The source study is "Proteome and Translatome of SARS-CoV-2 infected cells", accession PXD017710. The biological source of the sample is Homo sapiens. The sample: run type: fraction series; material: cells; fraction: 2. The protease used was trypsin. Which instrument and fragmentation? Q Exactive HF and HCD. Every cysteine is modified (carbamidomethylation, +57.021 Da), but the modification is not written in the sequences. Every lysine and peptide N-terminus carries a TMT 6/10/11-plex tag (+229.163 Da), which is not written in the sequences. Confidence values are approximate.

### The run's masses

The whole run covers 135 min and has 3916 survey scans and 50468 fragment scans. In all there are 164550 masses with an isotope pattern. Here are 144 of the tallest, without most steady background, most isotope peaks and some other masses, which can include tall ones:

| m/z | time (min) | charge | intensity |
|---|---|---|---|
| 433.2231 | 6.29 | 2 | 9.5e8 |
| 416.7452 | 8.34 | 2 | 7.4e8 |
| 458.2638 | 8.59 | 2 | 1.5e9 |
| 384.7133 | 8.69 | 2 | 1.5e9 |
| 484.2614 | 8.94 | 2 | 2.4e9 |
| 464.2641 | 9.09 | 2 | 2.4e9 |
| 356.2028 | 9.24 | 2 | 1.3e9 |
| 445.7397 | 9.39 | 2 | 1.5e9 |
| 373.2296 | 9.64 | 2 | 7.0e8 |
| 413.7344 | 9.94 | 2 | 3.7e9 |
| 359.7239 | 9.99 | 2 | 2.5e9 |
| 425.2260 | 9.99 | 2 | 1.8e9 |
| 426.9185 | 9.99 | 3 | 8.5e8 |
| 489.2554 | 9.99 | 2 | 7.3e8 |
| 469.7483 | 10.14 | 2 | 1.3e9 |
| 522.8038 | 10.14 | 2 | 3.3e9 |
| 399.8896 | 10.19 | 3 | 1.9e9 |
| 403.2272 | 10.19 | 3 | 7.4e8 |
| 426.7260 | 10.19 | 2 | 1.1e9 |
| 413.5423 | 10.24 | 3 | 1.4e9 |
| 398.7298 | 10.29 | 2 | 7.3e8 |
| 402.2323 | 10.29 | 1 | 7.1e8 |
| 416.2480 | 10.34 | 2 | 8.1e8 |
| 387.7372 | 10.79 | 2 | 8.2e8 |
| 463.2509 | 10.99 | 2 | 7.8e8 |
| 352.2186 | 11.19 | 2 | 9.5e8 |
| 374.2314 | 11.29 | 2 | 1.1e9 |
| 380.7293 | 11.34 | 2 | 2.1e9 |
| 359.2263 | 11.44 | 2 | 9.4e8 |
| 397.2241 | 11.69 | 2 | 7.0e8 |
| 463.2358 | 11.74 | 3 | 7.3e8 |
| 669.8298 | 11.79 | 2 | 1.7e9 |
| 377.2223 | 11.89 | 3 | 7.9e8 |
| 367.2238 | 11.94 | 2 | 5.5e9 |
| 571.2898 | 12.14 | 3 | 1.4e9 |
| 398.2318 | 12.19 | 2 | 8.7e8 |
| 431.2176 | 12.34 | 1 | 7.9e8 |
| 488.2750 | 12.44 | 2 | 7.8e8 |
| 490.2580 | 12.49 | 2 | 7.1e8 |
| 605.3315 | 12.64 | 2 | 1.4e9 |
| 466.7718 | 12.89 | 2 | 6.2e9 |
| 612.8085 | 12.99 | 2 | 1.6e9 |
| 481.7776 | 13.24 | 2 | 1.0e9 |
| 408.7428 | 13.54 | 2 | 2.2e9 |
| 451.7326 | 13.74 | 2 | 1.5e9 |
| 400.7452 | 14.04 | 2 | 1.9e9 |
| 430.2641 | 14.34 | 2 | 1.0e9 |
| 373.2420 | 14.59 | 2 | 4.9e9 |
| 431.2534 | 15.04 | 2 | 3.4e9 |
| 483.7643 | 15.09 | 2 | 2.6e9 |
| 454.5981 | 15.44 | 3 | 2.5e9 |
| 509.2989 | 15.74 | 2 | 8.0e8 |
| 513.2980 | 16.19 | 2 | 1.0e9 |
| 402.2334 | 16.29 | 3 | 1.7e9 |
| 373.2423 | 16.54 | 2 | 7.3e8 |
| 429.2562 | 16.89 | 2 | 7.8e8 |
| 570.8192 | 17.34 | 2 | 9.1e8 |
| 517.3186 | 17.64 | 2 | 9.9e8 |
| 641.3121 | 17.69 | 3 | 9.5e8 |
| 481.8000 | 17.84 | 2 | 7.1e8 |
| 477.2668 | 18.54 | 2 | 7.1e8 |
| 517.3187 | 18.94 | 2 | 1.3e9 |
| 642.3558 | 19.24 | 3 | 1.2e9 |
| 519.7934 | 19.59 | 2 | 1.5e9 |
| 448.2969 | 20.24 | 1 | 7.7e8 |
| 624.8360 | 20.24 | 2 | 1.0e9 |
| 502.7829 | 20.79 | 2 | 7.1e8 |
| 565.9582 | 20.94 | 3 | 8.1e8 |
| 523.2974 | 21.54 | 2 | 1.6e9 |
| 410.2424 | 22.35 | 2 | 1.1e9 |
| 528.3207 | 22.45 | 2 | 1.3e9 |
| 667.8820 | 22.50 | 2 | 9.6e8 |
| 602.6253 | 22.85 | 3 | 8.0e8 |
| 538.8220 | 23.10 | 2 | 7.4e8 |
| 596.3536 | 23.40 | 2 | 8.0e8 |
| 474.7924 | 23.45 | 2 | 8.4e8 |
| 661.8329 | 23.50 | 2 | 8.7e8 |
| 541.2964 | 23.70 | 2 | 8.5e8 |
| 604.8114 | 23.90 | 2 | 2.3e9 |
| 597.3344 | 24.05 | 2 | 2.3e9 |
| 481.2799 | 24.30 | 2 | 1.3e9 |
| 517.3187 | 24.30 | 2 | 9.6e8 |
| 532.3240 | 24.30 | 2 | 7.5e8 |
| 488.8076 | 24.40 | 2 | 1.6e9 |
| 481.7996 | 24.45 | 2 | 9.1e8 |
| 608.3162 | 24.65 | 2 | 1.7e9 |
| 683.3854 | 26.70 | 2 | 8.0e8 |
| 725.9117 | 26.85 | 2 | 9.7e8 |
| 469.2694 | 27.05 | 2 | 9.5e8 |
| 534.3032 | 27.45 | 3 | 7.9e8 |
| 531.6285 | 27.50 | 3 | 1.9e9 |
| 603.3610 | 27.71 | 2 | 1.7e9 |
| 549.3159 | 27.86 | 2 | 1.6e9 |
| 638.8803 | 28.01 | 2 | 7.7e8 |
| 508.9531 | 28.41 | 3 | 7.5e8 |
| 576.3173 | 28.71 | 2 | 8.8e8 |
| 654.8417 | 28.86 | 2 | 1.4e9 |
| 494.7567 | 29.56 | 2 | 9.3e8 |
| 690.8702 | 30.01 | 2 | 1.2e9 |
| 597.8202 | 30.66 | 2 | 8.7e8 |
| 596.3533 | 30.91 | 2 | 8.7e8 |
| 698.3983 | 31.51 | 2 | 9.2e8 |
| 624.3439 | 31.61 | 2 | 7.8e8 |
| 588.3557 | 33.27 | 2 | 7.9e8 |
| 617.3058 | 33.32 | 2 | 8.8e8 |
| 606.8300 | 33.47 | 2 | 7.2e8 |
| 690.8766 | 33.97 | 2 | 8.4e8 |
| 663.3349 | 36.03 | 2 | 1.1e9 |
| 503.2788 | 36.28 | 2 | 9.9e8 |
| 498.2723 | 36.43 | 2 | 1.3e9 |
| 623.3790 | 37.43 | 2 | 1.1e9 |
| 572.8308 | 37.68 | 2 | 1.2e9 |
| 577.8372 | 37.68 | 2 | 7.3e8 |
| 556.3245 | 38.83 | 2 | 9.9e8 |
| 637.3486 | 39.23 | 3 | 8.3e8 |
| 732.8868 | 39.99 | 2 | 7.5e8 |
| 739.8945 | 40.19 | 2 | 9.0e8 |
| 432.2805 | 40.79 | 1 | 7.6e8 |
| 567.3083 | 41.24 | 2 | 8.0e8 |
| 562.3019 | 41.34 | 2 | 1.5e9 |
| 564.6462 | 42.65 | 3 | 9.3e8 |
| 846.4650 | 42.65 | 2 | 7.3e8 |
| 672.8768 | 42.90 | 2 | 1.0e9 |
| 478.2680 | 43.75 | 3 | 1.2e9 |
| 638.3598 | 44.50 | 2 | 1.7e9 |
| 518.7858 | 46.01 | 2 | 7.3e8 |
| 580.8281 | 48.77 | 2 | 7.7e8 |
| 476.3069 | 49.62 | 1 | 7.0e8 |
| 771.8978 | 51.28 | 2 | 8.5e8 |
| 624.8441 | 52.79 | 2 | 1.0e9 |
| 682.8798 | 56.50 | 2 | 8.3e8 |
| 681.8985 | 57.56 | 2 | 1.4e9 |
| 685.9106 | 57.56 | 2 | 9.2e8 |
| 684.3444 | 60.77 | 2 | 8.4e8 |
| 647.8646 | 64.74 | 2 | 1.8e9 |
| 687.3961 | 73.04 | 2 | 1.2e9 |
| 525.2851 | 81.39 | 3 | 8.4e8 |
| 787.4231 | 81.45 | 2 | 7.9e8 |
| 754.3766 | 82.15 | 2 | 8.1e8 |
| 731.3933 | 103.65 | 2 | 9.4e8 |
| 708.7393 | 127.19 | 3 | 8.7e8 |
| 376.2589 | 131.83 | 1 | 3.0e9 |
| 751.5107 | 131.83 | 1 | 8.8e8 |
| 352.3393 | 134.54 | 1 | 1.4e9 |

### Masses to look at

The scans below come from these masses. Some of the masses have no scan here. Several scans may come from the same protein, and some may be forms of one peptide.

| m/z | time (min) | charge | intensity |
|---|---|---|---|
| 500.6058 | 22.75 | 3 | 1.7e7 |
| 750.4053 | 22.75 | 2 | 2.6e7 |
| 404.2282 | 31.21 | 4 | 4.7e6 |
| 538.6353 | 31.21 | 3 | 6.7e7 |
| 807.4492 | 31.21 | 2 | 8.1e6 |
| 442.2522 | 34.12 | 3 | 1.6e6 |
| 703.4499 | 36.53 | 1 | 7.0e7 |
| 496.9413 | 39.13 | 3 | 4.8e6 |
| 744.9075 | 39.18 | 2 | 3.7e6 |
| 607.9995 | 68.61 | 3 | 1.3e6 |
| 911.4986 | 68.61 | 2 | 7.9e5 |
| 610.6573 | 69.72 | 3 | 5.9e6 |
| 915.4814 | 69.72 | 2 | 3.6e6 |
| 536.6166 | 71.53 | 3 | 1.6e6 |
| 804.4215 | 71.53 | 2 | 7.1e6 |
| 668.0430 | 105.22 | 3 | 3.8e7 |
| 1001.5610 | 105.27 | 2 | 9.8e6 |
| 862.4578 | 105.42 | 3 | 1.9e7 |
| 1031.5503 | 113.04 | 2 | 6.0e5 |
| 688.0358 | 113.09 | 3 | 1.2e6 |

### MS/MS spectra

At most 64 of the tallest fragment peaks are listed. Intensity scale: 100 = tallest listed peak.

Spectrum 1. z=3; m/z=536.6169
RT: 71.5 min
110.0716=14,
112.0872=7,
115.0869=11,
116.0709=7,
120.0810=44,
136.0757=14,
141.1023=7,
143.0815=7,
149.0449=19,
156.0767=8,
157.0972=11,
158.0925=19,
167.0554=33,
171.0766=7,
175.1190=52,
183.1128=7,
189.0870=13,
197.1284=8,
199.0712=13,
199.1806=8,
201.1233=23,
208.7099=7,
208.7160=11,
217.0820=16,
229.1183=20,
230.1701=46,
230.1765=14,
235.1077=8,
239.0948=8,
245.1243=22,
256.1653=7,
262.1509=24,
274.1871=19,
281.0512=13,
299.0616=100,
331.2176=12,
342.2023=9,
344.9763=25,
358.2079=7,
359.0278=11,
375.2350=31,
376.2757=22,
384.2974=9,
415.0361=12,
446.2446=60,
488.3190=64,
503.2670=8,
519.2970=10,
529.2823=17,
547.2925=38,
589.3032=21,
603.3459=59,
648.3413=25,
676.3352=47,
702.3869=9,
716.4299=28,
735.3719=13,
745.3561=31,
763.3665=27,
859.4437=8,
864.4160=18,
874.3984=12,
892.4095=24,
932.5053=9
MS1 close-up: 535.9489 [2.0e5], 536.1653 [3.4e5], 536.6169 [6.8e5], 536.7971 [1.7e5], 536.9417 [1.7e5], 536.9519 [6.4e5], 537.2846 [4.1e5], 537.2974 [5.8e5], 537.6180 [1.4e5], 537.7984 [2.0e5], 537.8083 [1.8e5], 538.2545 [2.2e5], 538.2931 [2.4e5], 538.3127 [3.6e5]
Assignments: y1 = 175.12 | y2 = 262.15 | y3 = 375.24 | y4 = 488.32 | y5 = 603.35 | y6 = 716.43 | y8 = 932.51 | b1 = 331.22 | b2 = 446.24 | b3 = 547.29 | b4 = 676.34 | b5 = 763.37 | b6 = 892.41 | y1-NH3 = 158.09 | y2-NH3 = 245.12 | y3-NH3 = 358.21 | b3-H2O = 529.28 | b5-H2O = 745.36 | b6-H2O = 874.40 | a3 = 519.30 | a4 = 648.34 | a5 = 735.37 | a6 = 864.42 | int. IS-H2O = 183.11 | int. DT-CO = 189.09 | int. DT-H2O = 199.07 | int. IS = 201.12 | int. DT = 217.08 | int. LD = 229.12 | int. LDL = 342.20 | Imm-R-NH3 = 112.09 | cleaved tag = 230.17
First choice: TDTESELDLISR (99%)
From: C-1-tetrahydrofolate synthase, cytoplasmic (MTHFD1, P11586)

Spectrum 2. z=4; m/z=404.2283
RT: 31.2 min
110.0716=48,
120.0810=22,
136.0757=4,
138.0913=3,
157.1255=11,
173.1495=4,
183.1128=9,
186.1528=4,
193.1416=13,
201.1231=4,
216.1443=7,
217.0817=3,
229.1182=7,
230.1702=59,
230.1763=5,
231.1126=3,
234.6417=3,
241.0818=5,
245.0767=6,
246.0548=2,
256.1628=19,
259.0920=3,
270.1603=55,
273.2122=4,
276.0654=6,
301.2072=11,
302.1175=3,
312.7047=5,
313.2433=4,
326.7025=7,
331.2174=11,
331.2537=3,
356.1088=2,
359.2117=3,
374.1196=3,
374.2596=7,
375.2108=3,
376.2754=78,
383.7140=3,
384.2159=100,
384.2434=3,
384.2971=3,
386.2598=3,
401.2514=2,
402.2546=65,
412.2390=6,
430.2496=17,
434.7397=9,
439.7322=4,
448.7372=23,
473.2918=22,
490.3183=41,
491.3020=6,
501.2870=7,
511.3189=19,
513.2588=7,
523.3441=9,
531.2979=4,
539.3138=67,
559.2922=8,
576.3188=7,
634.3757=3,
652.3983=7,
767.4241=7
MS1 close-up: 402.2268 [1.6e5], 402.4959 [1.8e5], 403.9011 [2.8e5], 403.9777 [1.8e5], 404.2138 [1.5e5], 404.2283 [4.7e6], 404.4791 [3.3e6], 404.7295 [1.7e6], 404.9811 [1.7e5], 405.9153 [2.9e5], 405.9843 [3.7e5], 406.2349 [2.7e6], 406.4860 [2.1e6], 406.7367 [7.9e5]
Assignments: y1 = 376.28 | y2 = 490.32 | b1 = 331.22 | b2 = 402.25 | b3 = 539.31 | b3^2 = 270.16 | b4 = 652.40 | b4^2 = 326.70 | b5 = 767.42 | b5^2 = 384.22 | b6^2 = 448.74 | b7^2 = 513.26 | y2-NH3 = 473.29 | b2-H2O = 384.24 | b5-H2O^2 = 375.21 | b6-H2O^2 = 439.73 | a2 = 374.26 | a3 = 511.32 | int. LD-CO = 201.12 | int. DE-CO = 217.08 | int. LD = 229.12 | int. EE-H2O = 241.08 | int. DE = 245.08 | int. EE = 259.09 | int. DEE-H2O = 356.11 | int. DEE = 374.12 | Imm-H = 110.07 | cleaved tag = 230.17
First choice: TAHLDEEVNK (99%)
From: C-1-tetrahydrofolate synthase, cytoplasmic (MTHFD1, P11586)

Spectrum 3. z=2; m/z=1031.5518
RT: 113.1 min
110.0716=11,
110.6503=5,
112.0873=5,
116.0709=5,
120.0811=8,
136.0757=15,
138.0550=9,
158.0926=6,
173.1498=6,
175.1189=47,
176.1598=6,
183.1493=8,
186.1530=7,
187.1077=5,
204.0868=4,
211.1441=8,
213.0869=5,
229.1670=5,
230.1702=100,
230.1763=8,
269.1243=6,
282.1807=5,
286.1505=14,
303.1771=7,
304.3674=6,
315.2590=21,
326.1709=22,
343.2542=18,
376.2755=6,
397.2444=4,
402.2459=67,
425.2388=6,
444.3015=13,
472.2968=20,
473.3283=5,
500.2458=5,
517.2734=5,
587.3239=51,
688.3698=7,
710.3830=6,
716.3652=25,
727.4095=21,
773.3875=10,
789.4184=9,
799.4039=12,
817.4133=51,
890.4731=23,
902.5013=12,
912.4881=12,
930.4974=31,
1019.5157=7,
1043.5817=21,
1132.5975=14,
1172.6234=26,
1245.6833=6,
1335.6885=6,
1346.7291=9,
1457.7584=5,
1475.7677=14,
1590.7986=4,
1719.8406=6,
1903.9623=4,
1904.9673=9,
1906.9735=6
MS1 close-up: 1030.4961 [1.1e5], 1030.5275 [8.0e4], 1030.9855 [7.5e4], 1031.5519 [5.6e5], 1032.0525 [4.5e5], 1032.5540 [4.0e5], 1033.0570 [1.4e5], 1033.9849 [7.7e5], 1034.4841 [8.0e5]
Assignments: y1 = 175.12 | y2 = 303.18 | y3 = 402.25 | y4 = 517.27 | y6 = 727.41 | y7 = 890.47 | y8 = 1019.52 | y9 = 1132.60 | y10 = 1245.68 | y11 = 1346.73 | y12 = 1475.77 | y13 = 1590.80 | y14 = 1719.84 | b1 = 343.25 | b2 = 472.30 | b3 = 587.32 | b4 = 716.37 | b5 = 817.41 | b6 = 930.50 | b7 = 1043.58 | b8 = 1172.62 | b9 = 1335.69 | y1-NH3 = 158.09 | y2-NH3 = 286.15 | y4-NH3 = 500.25 | y6-NH3 = 710.38 | y12-H2O = 1457.76 | b5-H2O = 799.40 | b6-H2O = 912.49 | a1 = 315.26 | a2 = 444.30 | a4 = 688.37 | a5 = 789.42 | a6 = 902.50 | int. PI-CO = 183.15 | int. PI = 211.14 | int. PID = 326.17 | int. PIDV = 425.24 | Imm-R-NH3 = 112.09 | Imm-Y = 136.08 | cleaved tag = 230.17
First choice: LEDETILEYPIDVQR (99%)
From: Unconventional myosin-Vb (MYO5B, Q9ULV0)

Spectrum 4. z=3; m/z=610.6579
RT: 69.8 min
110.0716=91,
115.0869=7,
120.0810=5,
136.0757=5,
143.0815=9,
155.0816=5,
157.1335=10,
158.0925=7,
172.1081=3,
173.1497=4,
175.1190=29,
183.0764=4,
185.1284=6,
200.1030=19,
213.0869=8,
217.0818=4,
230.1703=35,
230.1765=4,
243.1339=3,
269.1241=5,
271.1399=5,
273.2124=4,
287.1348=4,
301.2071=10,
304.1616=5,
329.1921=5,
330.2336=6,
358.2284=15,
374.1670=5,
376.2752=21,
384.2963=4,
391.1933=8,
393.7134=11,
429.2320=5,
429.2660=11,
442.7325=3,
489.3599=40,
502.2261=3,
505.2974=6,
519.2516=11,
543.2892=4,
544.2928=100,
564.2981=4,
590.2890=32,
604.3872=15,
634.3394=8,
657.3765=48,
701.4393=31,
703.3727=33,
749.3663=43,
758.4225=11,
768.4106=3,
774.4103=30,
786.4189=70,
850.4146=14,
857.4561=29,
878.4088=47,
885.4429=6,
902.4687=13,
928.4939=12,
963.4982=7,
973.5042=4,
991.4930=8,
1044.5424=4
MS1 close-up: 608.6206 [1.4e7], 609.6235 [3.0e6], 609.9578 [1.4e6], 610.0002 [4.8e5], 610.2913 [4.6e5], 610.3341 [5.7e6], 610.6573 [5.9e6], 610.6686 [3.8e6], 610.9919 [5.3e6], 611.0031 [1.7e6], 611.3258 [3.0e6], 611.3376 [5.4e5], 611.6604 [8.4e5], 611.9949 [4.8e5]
Assignments: y1 = 175.12 | y2 = 304.16 | y3 = 391.19 | y4 = 519.25 | y5 = 590.29 | y6 = 703.37 | y7 = 774.41 | y8 = 902.47 | y9 = 973.50 | y10 = 1044.54 | b1 = 301.21 | b2 = 429.27 | b3 = 544.29 | b4 = 657.38 | b5 = 786.42 | b6 = 857.46 | b7 = 928.49 | y1-NH3 = 158.09 | y2-NH3 = 287.13 | y3-NH3 = 374.17 | y4-NH3 = 502.23 | y8-NH3 = 885.44 | y8-H2O^2 = 442.73 | b5-H2O = 768.41 | a1 = 273.21 | a5 = 758.42 | int. AA-CO = 115.09 | int. AA = 143.08 | int. AL-CO = 157.13 | int. AQ-CO = 172.11 | int. AL = 185.13 | int. AQ = 200.10 | int. SE = 217.08 | int. LE = 243.13 | int. AAQ = 271.14 | cleaved tag = 230.17
First choice: AQDLEAAQALAQSER (99%)
From: Unconventional myosin-Vb (MYO5B, Q9ULV0)
Looks chimeric with: QFEDELHPDLK (3+, m/z 610.33): y1 = 376.28 | y2 = 489.36 | b2 = 505.30 | y3 = 604.39 | b3 = 634.34 | y4 = 701.44 | b4 = 749.37 | b5 = 878.41 | b6 = 991.49

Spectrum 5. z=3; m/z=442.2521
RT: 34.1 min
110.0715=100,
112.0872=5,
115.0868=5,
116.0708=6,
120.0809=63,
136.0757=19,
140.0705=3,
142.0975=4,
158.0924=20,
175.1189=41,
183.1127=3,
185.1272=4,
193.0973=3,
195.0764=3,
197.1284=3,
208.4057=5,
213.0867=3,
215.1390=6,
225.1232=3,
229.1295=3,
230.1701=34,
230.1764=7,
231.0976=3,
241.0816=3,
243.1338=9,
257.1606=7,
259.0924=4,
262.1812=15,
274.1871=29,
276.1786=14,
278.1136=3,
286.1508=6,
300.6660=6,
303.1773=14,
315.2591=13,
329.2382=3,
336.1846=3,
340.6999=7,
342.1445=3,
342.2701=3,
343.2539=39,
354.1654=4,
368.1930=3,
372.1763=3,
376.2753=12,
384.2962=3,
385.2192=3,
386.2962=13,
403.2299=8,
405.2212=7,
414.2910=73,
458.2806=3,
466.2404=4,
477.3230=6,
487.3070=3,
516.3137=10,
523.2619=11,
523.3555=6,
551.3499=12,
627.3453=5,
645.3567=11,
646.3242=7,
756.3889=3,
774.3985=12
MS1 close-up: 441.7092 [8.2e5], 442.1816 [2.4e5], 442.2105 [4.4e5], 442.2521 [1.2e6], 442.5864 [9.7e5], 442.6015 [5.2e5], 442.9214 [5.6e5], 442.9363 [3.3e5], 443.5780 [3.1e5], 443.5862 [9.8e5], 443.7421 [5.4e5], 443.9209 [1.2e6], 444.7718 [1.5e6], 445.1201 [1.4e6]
Assignments: y1 = 175.12 | y2 = 274.19 | y3 = 403.23 | y4 = 516.31 | y5 = 645.36 | y6 = 774.40 | b1 = 343.25 | b2 = 414.29 | b3 = 551.35 | b3^2 = 276.18 | b4^2 = 340.70 | b5^2 = 405.22 | y1-NH3 = 158.09 | y2-NH3 = 257.16 | y3-H2O = 385.22 | y5-H2O = 627.35 | y6-H2O = 756.39 | a1 = 315.26 | a2 = 386.30 | a3 = 523.36 | int. EL-CO = 215.14 | int. EL-H2O = 225.12 | int. EE-CO = 231.10 | int. EE-H2O = 241.08 | int. EL = 243.13 | int. EE = 259.09 | int. EEL-H2O = 354.17 | int. EEL = 372.18 | Imm-H = 110.07 | Imm-R-NH3 = 112.09 | cleaved tag = 230.17
First choice: LAHEELEVR (99%)
From: Unconventional myosin-Vb (MYO5B, Q9ULV0)

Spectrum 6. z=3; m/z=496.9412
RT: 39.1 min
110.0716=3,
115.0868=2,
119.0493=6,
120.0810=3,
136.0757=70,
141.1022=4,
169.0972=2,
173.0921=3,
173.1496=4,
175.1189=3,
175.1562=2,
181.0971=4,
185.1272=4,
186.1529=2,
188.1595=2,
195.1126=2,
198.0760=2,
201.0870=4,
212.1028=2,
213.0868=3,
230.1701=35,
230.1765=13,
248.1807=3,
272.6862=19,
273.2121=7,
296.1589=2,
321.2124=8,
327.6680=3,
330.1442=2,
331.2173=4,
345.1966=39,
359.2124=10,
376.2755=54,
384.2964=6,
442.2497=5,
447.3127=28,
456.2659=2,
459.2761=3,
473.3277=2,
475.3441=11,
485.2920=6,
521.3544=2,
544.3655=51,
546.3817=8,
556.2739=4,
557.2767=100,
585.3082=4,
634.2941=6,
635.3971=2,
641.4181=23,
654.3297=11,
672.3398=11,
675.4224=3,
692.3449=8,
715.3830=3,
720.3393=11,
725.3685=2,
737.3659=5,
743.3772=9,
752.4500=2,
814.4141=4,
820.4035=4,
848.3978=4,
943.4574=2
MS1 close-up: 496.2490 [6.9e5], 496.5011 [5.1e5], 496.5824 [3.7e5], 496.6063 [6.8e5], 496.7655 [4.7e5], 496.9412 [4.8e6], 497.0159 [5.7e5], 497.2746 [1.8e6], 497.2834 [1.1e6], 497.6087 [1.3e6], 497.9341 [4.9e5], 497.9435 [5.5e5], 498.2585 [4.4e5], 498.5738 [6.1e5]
Assignments: y1 = 376.28 | y2 = 447.31 | y3 = 544.37 | y3^2 = 272.69 | y4 = 641.42 | y4^2 = 321.21 | b1 = 345.20 | b2 = 442.25 | b3 = 557.28 | b4 = 720.34 | b5 = 848.40 | y5-NH3 = 752.45 | a4 = 692.34 | a5 = 820.40 | int. PA-CO = 141.10 | int. PA = 169.10 | int. PP = 195.11 | int. PD = 213.09 | Imm-Y = 136.08 | cleaved tag = 230.17
First choice: DPDYQPPAK (99%)
From: Transcriptional repressor CTCF (CTCF, P49711)

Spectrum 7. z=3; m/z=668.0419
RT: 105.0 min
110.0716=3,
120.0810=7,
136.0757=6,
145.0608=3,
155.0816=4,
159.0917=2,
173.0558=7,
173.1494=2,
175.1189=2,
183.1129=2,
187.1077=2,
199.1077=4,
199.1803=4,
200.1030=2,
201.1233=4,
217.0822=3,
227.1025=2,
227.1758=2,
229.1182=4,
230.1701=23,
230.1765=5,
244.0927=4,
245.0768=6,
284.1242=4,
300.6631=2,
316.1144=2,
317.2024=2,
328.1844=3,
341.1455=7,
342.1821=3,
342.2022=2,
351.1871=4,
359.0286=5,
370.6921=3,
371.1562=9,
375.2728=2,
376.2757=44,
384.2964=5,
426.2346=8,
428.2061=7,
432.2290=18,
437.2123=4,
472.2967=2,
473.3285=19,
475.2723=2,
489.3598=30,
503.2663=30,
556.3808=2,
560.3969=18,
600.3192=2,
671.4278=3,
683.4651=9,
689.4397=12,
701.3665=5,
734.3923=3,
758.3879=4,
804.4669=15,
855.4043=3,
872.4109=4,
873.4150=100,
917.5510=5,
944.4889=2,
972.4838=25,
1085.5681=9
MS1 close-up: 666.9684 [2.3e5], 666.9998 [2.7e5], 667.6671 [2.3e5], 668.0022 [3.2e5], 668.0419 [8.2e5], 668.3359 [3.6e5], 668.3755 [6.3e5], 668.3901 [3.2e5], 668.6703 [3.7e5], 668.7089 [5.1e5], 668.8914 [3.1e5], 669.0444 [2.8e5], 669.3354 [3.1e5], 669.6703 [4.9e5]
Assignments: y1 = 376.28 | y2 = 489.36 | y3 = 560.40 | y4 = 689.44 | y5 = 804.47 | y6 = 917.55 | b1 = 317.20 | b2 = 432.23 | b3 = 503.27 | b4 = 600.32 | b5 = 701.37 | b6 = 758.39 | b7 = 873.42 | b8 = 972.48 | b9 = 1085.57 | y4-H2O = 671.43 | b7-H2O = 855.40 | a3 = 475.27 | a8 = 944.49 | int. GD-CO = 145.06 | int. GD = 173.06 | int. PT = 199.11 | int. LL-CO = 199.18 | int. LD-CO = 201.12 | int. DE-CO = 217.08 | int. LL = 227.18 | int. LD = 229.12 | int. DE = 245.08 | int. DAP = 284.12 | int. DEA = 316.11 | int. DVL = 328.18 | int. LLD = 342.20 | int. PTGD = 371.16 | cleaved tag = 230.17
First choice: SDAPTGDVLLDEALK (99%)
From: Golgi phosphoprotein 3 (GOLPH3, Q9H4A6)

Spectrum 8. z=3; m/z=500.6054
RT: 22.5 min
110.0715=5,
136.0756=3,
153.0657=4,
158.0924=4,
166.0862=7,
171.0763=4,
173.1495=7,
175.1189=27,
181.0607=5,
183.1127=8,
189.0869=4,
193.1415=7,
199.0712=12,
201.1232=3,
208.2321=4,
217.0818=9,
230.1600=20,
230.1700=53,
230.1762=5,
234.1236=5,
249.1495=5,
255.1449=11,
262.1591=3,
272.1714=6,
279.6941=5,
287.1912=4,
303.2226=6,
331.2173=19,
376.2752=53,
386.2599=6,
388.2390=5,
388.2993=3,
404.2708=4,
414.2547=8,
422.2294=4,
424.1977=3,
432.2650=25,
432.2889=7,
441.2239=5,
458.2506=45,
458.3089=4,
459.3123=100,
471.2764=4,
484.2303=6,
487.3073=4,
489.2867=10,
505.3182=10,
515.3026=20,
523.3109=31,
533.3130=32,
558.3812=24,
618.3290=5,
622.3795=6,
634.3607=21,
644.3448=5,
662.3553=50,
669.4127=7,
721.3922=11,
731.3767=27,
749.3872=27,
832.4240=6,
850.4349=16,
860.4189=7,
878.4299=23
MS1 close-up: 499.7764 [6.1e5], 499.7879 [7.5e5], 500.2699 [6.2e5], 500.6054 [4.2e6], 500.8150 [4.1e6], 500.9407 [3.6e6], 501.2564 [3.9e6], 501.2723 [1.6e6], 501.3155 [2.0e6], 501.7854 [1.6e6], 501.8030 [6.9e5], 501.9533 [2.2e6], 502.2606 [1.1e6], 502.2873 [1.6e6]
Assignments: y1 = 376.28 | y2 = 523.31 | y2^2 = 262.16 | y3 = 622.38 | b1 = 331.22 | b2 = 432.27 | b3 = 533.31 | b4 = 662.36 | b5 = 749.39 | b6 = 878.43 | y2-CH4SO = 459.31 | y2-CH4SO^2 = 230.16 | y3-CH4SO = 558.38 | b2-H2O = 414.25 | b3-H2O = 515.30 | b4-H2O = 644.34 | b5-H2O = 731.38 | b6-H2O = 860.42 | a1 = 303.22 | a2 = 404.27 | a3 = 505.32 | a4 = 634.36 | a5 = 721.39 | a6 = 850.43 | int. ES-CO = 189.09 | int. ES-H2O = 199.07 | int. ES = 217.08 | cleaved tag = 230.17
First choice: TTTESEVM[+15.9949]K (99%)
From: C-1-tetrahydrofolate synthase, cytoplasmic (MTHFD1, P11586)

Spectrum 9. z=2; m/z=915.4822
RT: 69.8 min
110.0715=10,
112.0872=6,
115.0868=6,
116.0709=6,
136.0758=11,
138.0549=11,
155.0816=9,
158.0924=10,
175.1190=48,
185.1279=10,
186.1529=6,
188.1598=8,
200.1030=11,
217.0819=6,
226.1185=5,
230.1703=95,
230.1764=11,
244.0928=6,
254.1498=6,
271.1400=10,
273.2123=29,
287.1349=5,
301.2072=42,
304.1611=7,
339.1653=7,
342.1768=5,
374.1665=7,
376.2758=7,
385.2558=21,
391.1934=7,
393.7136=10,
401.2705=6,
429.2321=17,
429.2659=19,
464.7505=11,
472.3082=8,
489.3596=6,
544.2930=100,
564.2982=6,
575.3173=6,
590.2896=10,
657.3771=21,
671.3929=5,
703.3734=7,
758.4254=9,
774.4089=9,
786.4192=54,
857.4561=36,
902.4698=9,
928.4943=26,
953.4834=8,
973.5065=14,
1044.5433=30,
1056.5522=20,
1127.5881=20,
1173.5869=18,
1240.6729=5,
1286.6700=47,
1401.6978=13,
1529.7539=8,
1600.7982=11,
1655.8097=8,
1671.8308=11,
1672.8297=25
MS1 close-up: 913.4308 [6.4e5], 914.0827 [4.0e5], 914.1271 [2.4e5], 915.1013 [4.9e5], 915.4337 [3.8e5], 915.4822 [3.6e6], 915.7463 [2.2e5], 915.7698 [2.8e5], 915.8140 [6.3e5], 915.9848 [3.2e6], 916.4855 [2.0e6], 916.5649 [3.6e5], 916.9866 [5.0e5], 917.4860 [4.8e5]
The same neutral mass as scan 4, in a different charge state and at about the same time. Recurring here: scan 4's y2, y3, y5, y6, y7, y8, y9 and y10.
Assignments: y1 = 175.12 | y2 = 304.16 | y3 = 391.19 | y5 = 590.29 | y6 = 703.37 | y7 = 774.41 | y8 = 902.47 | y9 = 973.51 | y10 = 1044.54 | y11 = 1173.59 | y12 = 1286.67 | y13 = 1401.70 | y14 = 1529.75 | b1 = 301.21 | b2 = 429.27 | b3 = 544.29 | b4 = 657.38 | b5 = 786.42 | b6 = 857.46 | b7 = 928.49 | b8 = 1056.55 | b9 = 1127.59 | b10 = 1240.67 | y1-NH3 = 158.09 | y2-NH3 = 287.13 | y3-NH3 = 374.17 | a1 = 273.21 | a2 = 401.27 | a5 = 758.43 | int. AL = 185.13 | int. AQ = 200.10 | int. SE = 217.08 | int. QD = 244.09 | int. AAQ = 271.14 | int. AAQA = 342.18 | Imm-R-NH3 = 112.09 | cleaved tag = 230.17
First choice: AQDLEAAQALAQSER (99%)
From: Unconventional myosin-Vb (MYO5B, Q9ULV0)

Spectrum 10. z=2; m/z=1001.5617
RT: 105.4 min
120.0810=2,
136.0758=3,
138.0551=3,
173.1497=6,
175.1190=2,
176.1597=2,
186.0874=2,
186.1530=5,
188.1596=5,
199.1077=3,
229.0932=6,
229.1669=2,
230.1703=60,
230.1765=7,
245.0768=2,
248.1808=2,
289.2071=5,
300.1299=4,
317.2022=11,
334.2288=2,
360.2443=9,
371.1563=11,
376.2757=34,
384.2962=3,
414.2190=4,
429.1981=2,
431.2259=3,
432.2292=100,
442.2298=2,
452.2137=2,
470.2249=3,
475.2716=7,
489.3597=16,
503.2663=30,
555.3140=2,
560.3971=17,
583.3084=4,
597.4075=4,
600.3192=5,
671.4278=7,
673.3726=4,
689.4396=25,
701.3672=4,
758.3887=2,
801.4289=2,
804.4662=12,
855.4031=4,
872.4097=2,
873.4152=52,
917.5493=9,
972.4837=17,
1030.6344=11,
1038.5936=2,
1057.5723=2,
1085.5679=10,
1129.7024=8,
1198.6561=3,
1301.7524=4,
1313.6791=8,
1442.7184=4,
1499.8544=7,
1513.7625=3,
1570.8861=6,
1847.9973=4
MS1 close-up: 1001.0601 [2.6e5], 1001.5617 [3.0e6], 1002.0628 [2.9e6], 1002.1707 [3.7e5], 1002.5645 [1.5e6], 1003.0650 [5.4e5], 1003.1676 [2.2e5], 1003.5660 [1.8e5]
The same neutral mass as scan 7, in a different charge state and at about the same time. Recurring here: scan 7's b8, b9, y1, y2, y3, y4, y5 and y6.
Assignments: y1 = 376.28 | y2 = 489.36 | y3 = 560.40 | y4 = 689.44 | y5 = 804.47 | y6 = 917.55 | y7 = 1030.63 | y8 = 1129.70 | y10 = 1301.75 | y12 = 1499.85 | y13 = 1570.89 | b1 = 317.20 | b2 = 432.23 | b3 = 503.27 | b4 = 600.32 | b5 = 701.37 | b6 = 758.39 | b7 = 873.42 | b8 = 972.48 | b9 = 1085.57 | b10 = 1198.66 | b11 = 1313.68 | b12 = 1442.72 | b13 = 1513.76 | y4-H2O = 671.43 | b2-H2O = 414.22 | b7-H2O = 855.40 | a1 = 289.21 | a3 = 475.27 | a5 = 673.37 | a9 = 1057.57 | int. PT = 199.11 | int. DE = 245.08 | int. PTGD = 371.16 | int. LDEA = 429.20 | int. PTGDV = 470.22 | int. PTGDVL = 583.31 | cleaved tag = 230.17
First choice: SDAPTGDVLLDEALK (99%)
From: Golgi phosphoprotein 3 (GOLPH3, Q9H4A6)

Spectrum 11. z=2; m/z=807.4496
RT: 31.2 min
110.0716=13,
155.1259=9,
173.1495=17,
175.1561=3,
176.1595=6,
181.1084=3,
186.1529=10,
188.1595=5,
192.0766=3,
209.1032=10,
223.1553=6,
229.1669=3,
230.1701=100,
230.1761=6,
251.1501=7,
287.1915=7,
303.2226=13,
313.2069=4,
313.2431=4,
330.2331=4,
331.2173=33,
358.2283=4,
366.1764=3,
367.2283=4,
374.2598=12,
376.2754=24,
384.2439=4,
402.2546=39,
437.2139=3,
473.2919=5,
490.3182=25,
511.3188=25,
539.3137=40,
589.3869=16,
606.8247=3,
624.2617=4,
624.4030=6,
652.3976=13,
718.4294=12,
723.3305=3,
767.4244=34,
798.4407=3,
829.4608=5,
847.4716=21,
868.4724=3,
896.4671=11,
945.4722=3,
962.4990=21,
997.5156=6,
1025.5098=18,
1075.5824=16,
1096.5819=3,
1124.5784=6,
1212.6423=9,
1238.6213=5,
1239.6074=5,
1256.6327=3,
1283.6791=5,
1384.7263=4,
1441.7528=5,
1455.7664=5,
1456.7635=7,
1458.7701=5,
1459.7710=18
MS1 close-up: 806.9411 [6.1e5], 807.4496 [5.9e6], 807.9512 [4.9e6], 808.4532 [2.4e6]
Same neutral mass as scan 2, at another charge and at about the same time. Recurring here: scan 2's b1, b2, b3, b4, b5, y1 and y2.
Assignments: y1 = 376.28 | y2 = 490.32 | y3 = 589.39 | y4 = 718.43 | y5 = 847.47 | y6 = 962.50 | y7 = 1075.58 | y8 = 1212.64 | y8^2 = 606.82 | y9 = 1283.68 | b1 = 331.22 | b2 = 402.25 | b3 = 539.31 | b4 = 652.40 | b5 = 767.42 | b6 = 896.47 | b7 = 1025.51 | b8 = 1124.58 | b9 = 1238.62 | y2-NH3 = 473.29 | y5-H2O = 829.46 | y6-NH3 = 945.47 | b2-H2O = 384.24 | a1 = 303.22 | a2 = 374.26 | a3 = 511.32 | a4 = 624.40 | a6 = 868.47 | a7 = 997.52 | a8 = 1096.58 | parent-H2O^2 = 798.44 | int. AH-CO = 181.11 | int. AH = 209.10 | int. HL-CO = 223.16 | int. HL = 251.15 | int. HLD = 366.18 | int. AHLD = 437.21 | Imm-H = 110.07 | cleaved tag = 230.17
First choice: TAHLDEEVNK (99%)
From: C-1-tetrahydrofolate synthase, cytoplasmic (MTHFD1, P11586)

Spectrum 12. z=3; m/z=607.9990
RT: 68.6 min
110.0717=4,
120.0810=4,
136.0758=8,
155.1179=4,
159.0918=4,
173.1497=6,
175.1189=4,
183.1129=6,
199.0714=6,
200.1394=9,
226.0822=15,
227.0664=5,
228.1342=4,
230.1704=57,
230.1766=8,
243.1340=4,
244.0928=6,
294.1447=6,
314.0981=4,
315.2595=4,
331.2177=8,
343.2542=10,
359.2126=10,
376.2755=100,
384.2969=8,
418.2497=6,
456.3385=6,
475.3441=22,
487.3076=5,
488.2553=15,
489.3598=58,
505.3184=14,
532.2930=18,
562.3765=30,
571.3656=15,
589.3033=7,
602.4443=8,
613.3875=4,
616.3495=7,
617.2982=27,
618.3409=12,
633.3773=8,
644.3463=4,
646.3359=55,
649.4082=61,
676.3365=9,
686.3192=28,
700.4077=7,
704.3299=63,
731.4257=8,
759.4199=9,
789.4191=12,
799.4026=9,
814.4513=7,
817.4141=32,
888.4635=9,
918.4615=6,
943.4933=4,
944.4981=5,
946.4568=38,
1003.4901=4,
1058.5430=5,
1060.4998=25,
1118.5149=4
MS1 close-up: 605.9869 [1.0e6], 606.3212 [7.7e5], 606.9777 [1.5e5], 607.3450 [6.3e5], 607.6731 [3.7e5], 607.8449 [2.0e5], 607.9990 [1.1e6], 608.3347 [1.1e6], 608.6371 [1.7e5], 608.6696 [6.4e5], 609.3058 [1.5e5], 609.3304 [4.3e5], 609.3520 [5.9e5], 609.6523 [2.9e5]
Assignments: y1 = 376.28 | y2 = 475.34 | y3 = 562.38 | y4 = 649.41 | b1 = 359.21 | b2 = 488.26 | b3 = 617.30 | b4 = 704.33 | b5 = 817.41 | b6 = 946.46 | b7 = 1060.50 | b4-H2O = 686.32 | b5-H2O = 799.40 | a1 = 331.22 | a3 = 589.30 | a4 = 676.34 | a5 = 789.42 | a6 = 918.46 | int. NI-CO = 200.14 | int. EN-H2O = 226.08 | int. NI = 228.13 | int. LE = 243.13 | int. EN = 244.09 | cleaved tag = 230.17
First choice: EEESLENISSVK (99%)
From: Rab3 GTPase-activating protein catalytic subunit (RAB3GAP1, Q15042)

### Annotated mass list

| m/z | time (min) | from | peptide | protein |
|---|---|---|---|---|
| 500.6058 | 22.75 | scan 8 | TTTESEVM[+15.9949]K | MTHFD1 |
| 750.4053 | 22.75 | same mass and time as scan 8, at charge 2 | TTTESEVM[+15.9949]K | MTHFD1 |
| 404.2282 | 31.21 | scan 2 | TAHLDEEVNK | MTHFD1 |
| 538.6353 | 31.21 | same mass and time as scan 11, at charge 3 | TAHLDEEVNK | MTHFD1 |
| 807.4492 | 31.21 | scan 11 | TAHLDEEVNK | MTHFD1 |
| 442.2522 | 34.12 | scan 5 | LAHEELEVR | MYO5B |
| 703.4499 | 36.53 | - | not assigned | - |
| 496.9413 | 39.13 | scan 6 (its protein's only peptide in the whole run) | DPDYQPPAK | CTCF (rests on one peptide) |
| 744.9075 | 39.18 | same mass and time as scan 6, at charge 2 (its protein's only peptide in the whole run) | DPDYQPPAK | CTCF (rests on one peptide) |
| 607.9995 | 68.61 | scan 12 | EEESLENISSVK | RAB3GAP1 |
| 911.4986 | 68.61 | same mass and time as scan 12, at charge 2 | EEESLENISSVK | RAB3GAP1 |
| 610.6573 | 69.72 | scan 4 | AQDLEAAQALAQSER | MYO5B |
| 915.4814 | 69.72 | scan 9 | AQDLEAAQALAQSER | MYO5B |
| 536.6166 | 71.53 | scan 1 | TDTESELDLISR | MTHFD1 |
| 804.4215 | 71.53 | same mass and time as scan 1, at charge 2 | TDTESELDLISR | MTHFD1 |
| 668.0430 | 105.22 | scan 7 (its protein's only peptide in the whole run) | SDAPTGDVLLDEALK | GOLPH3 (rests on one peptide) |
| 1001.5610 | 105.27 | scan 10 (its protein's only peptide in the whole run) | SDAPTGDVLLDEALK | GOLPH3 (rests on one peptide) |
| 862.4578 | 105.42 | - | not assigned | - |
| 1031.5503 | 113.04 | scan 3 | LEDETILEYPIDVQR | MYO5B |
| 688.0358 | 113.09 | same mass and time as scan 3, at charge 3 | LEDETILEYPIDVQR | MYO5B |

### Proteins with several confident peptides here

- Scans 1, 2, 8 and 11: 3 peptides of C-1-tetrahydrofolate synthase, cytoplasmic (MTHFD1, P11586). These scans cover residues 75-83, 199-208 and 761-772 of its 935 residues.
- Scans 3, 4, 5 and 9: 3 peptides of Unconventional myosin-Vb (MYO5B, Q9ULV0). These scans cover residues 42-56, 1249-1257 and 1434-1448 of its 1848 residues.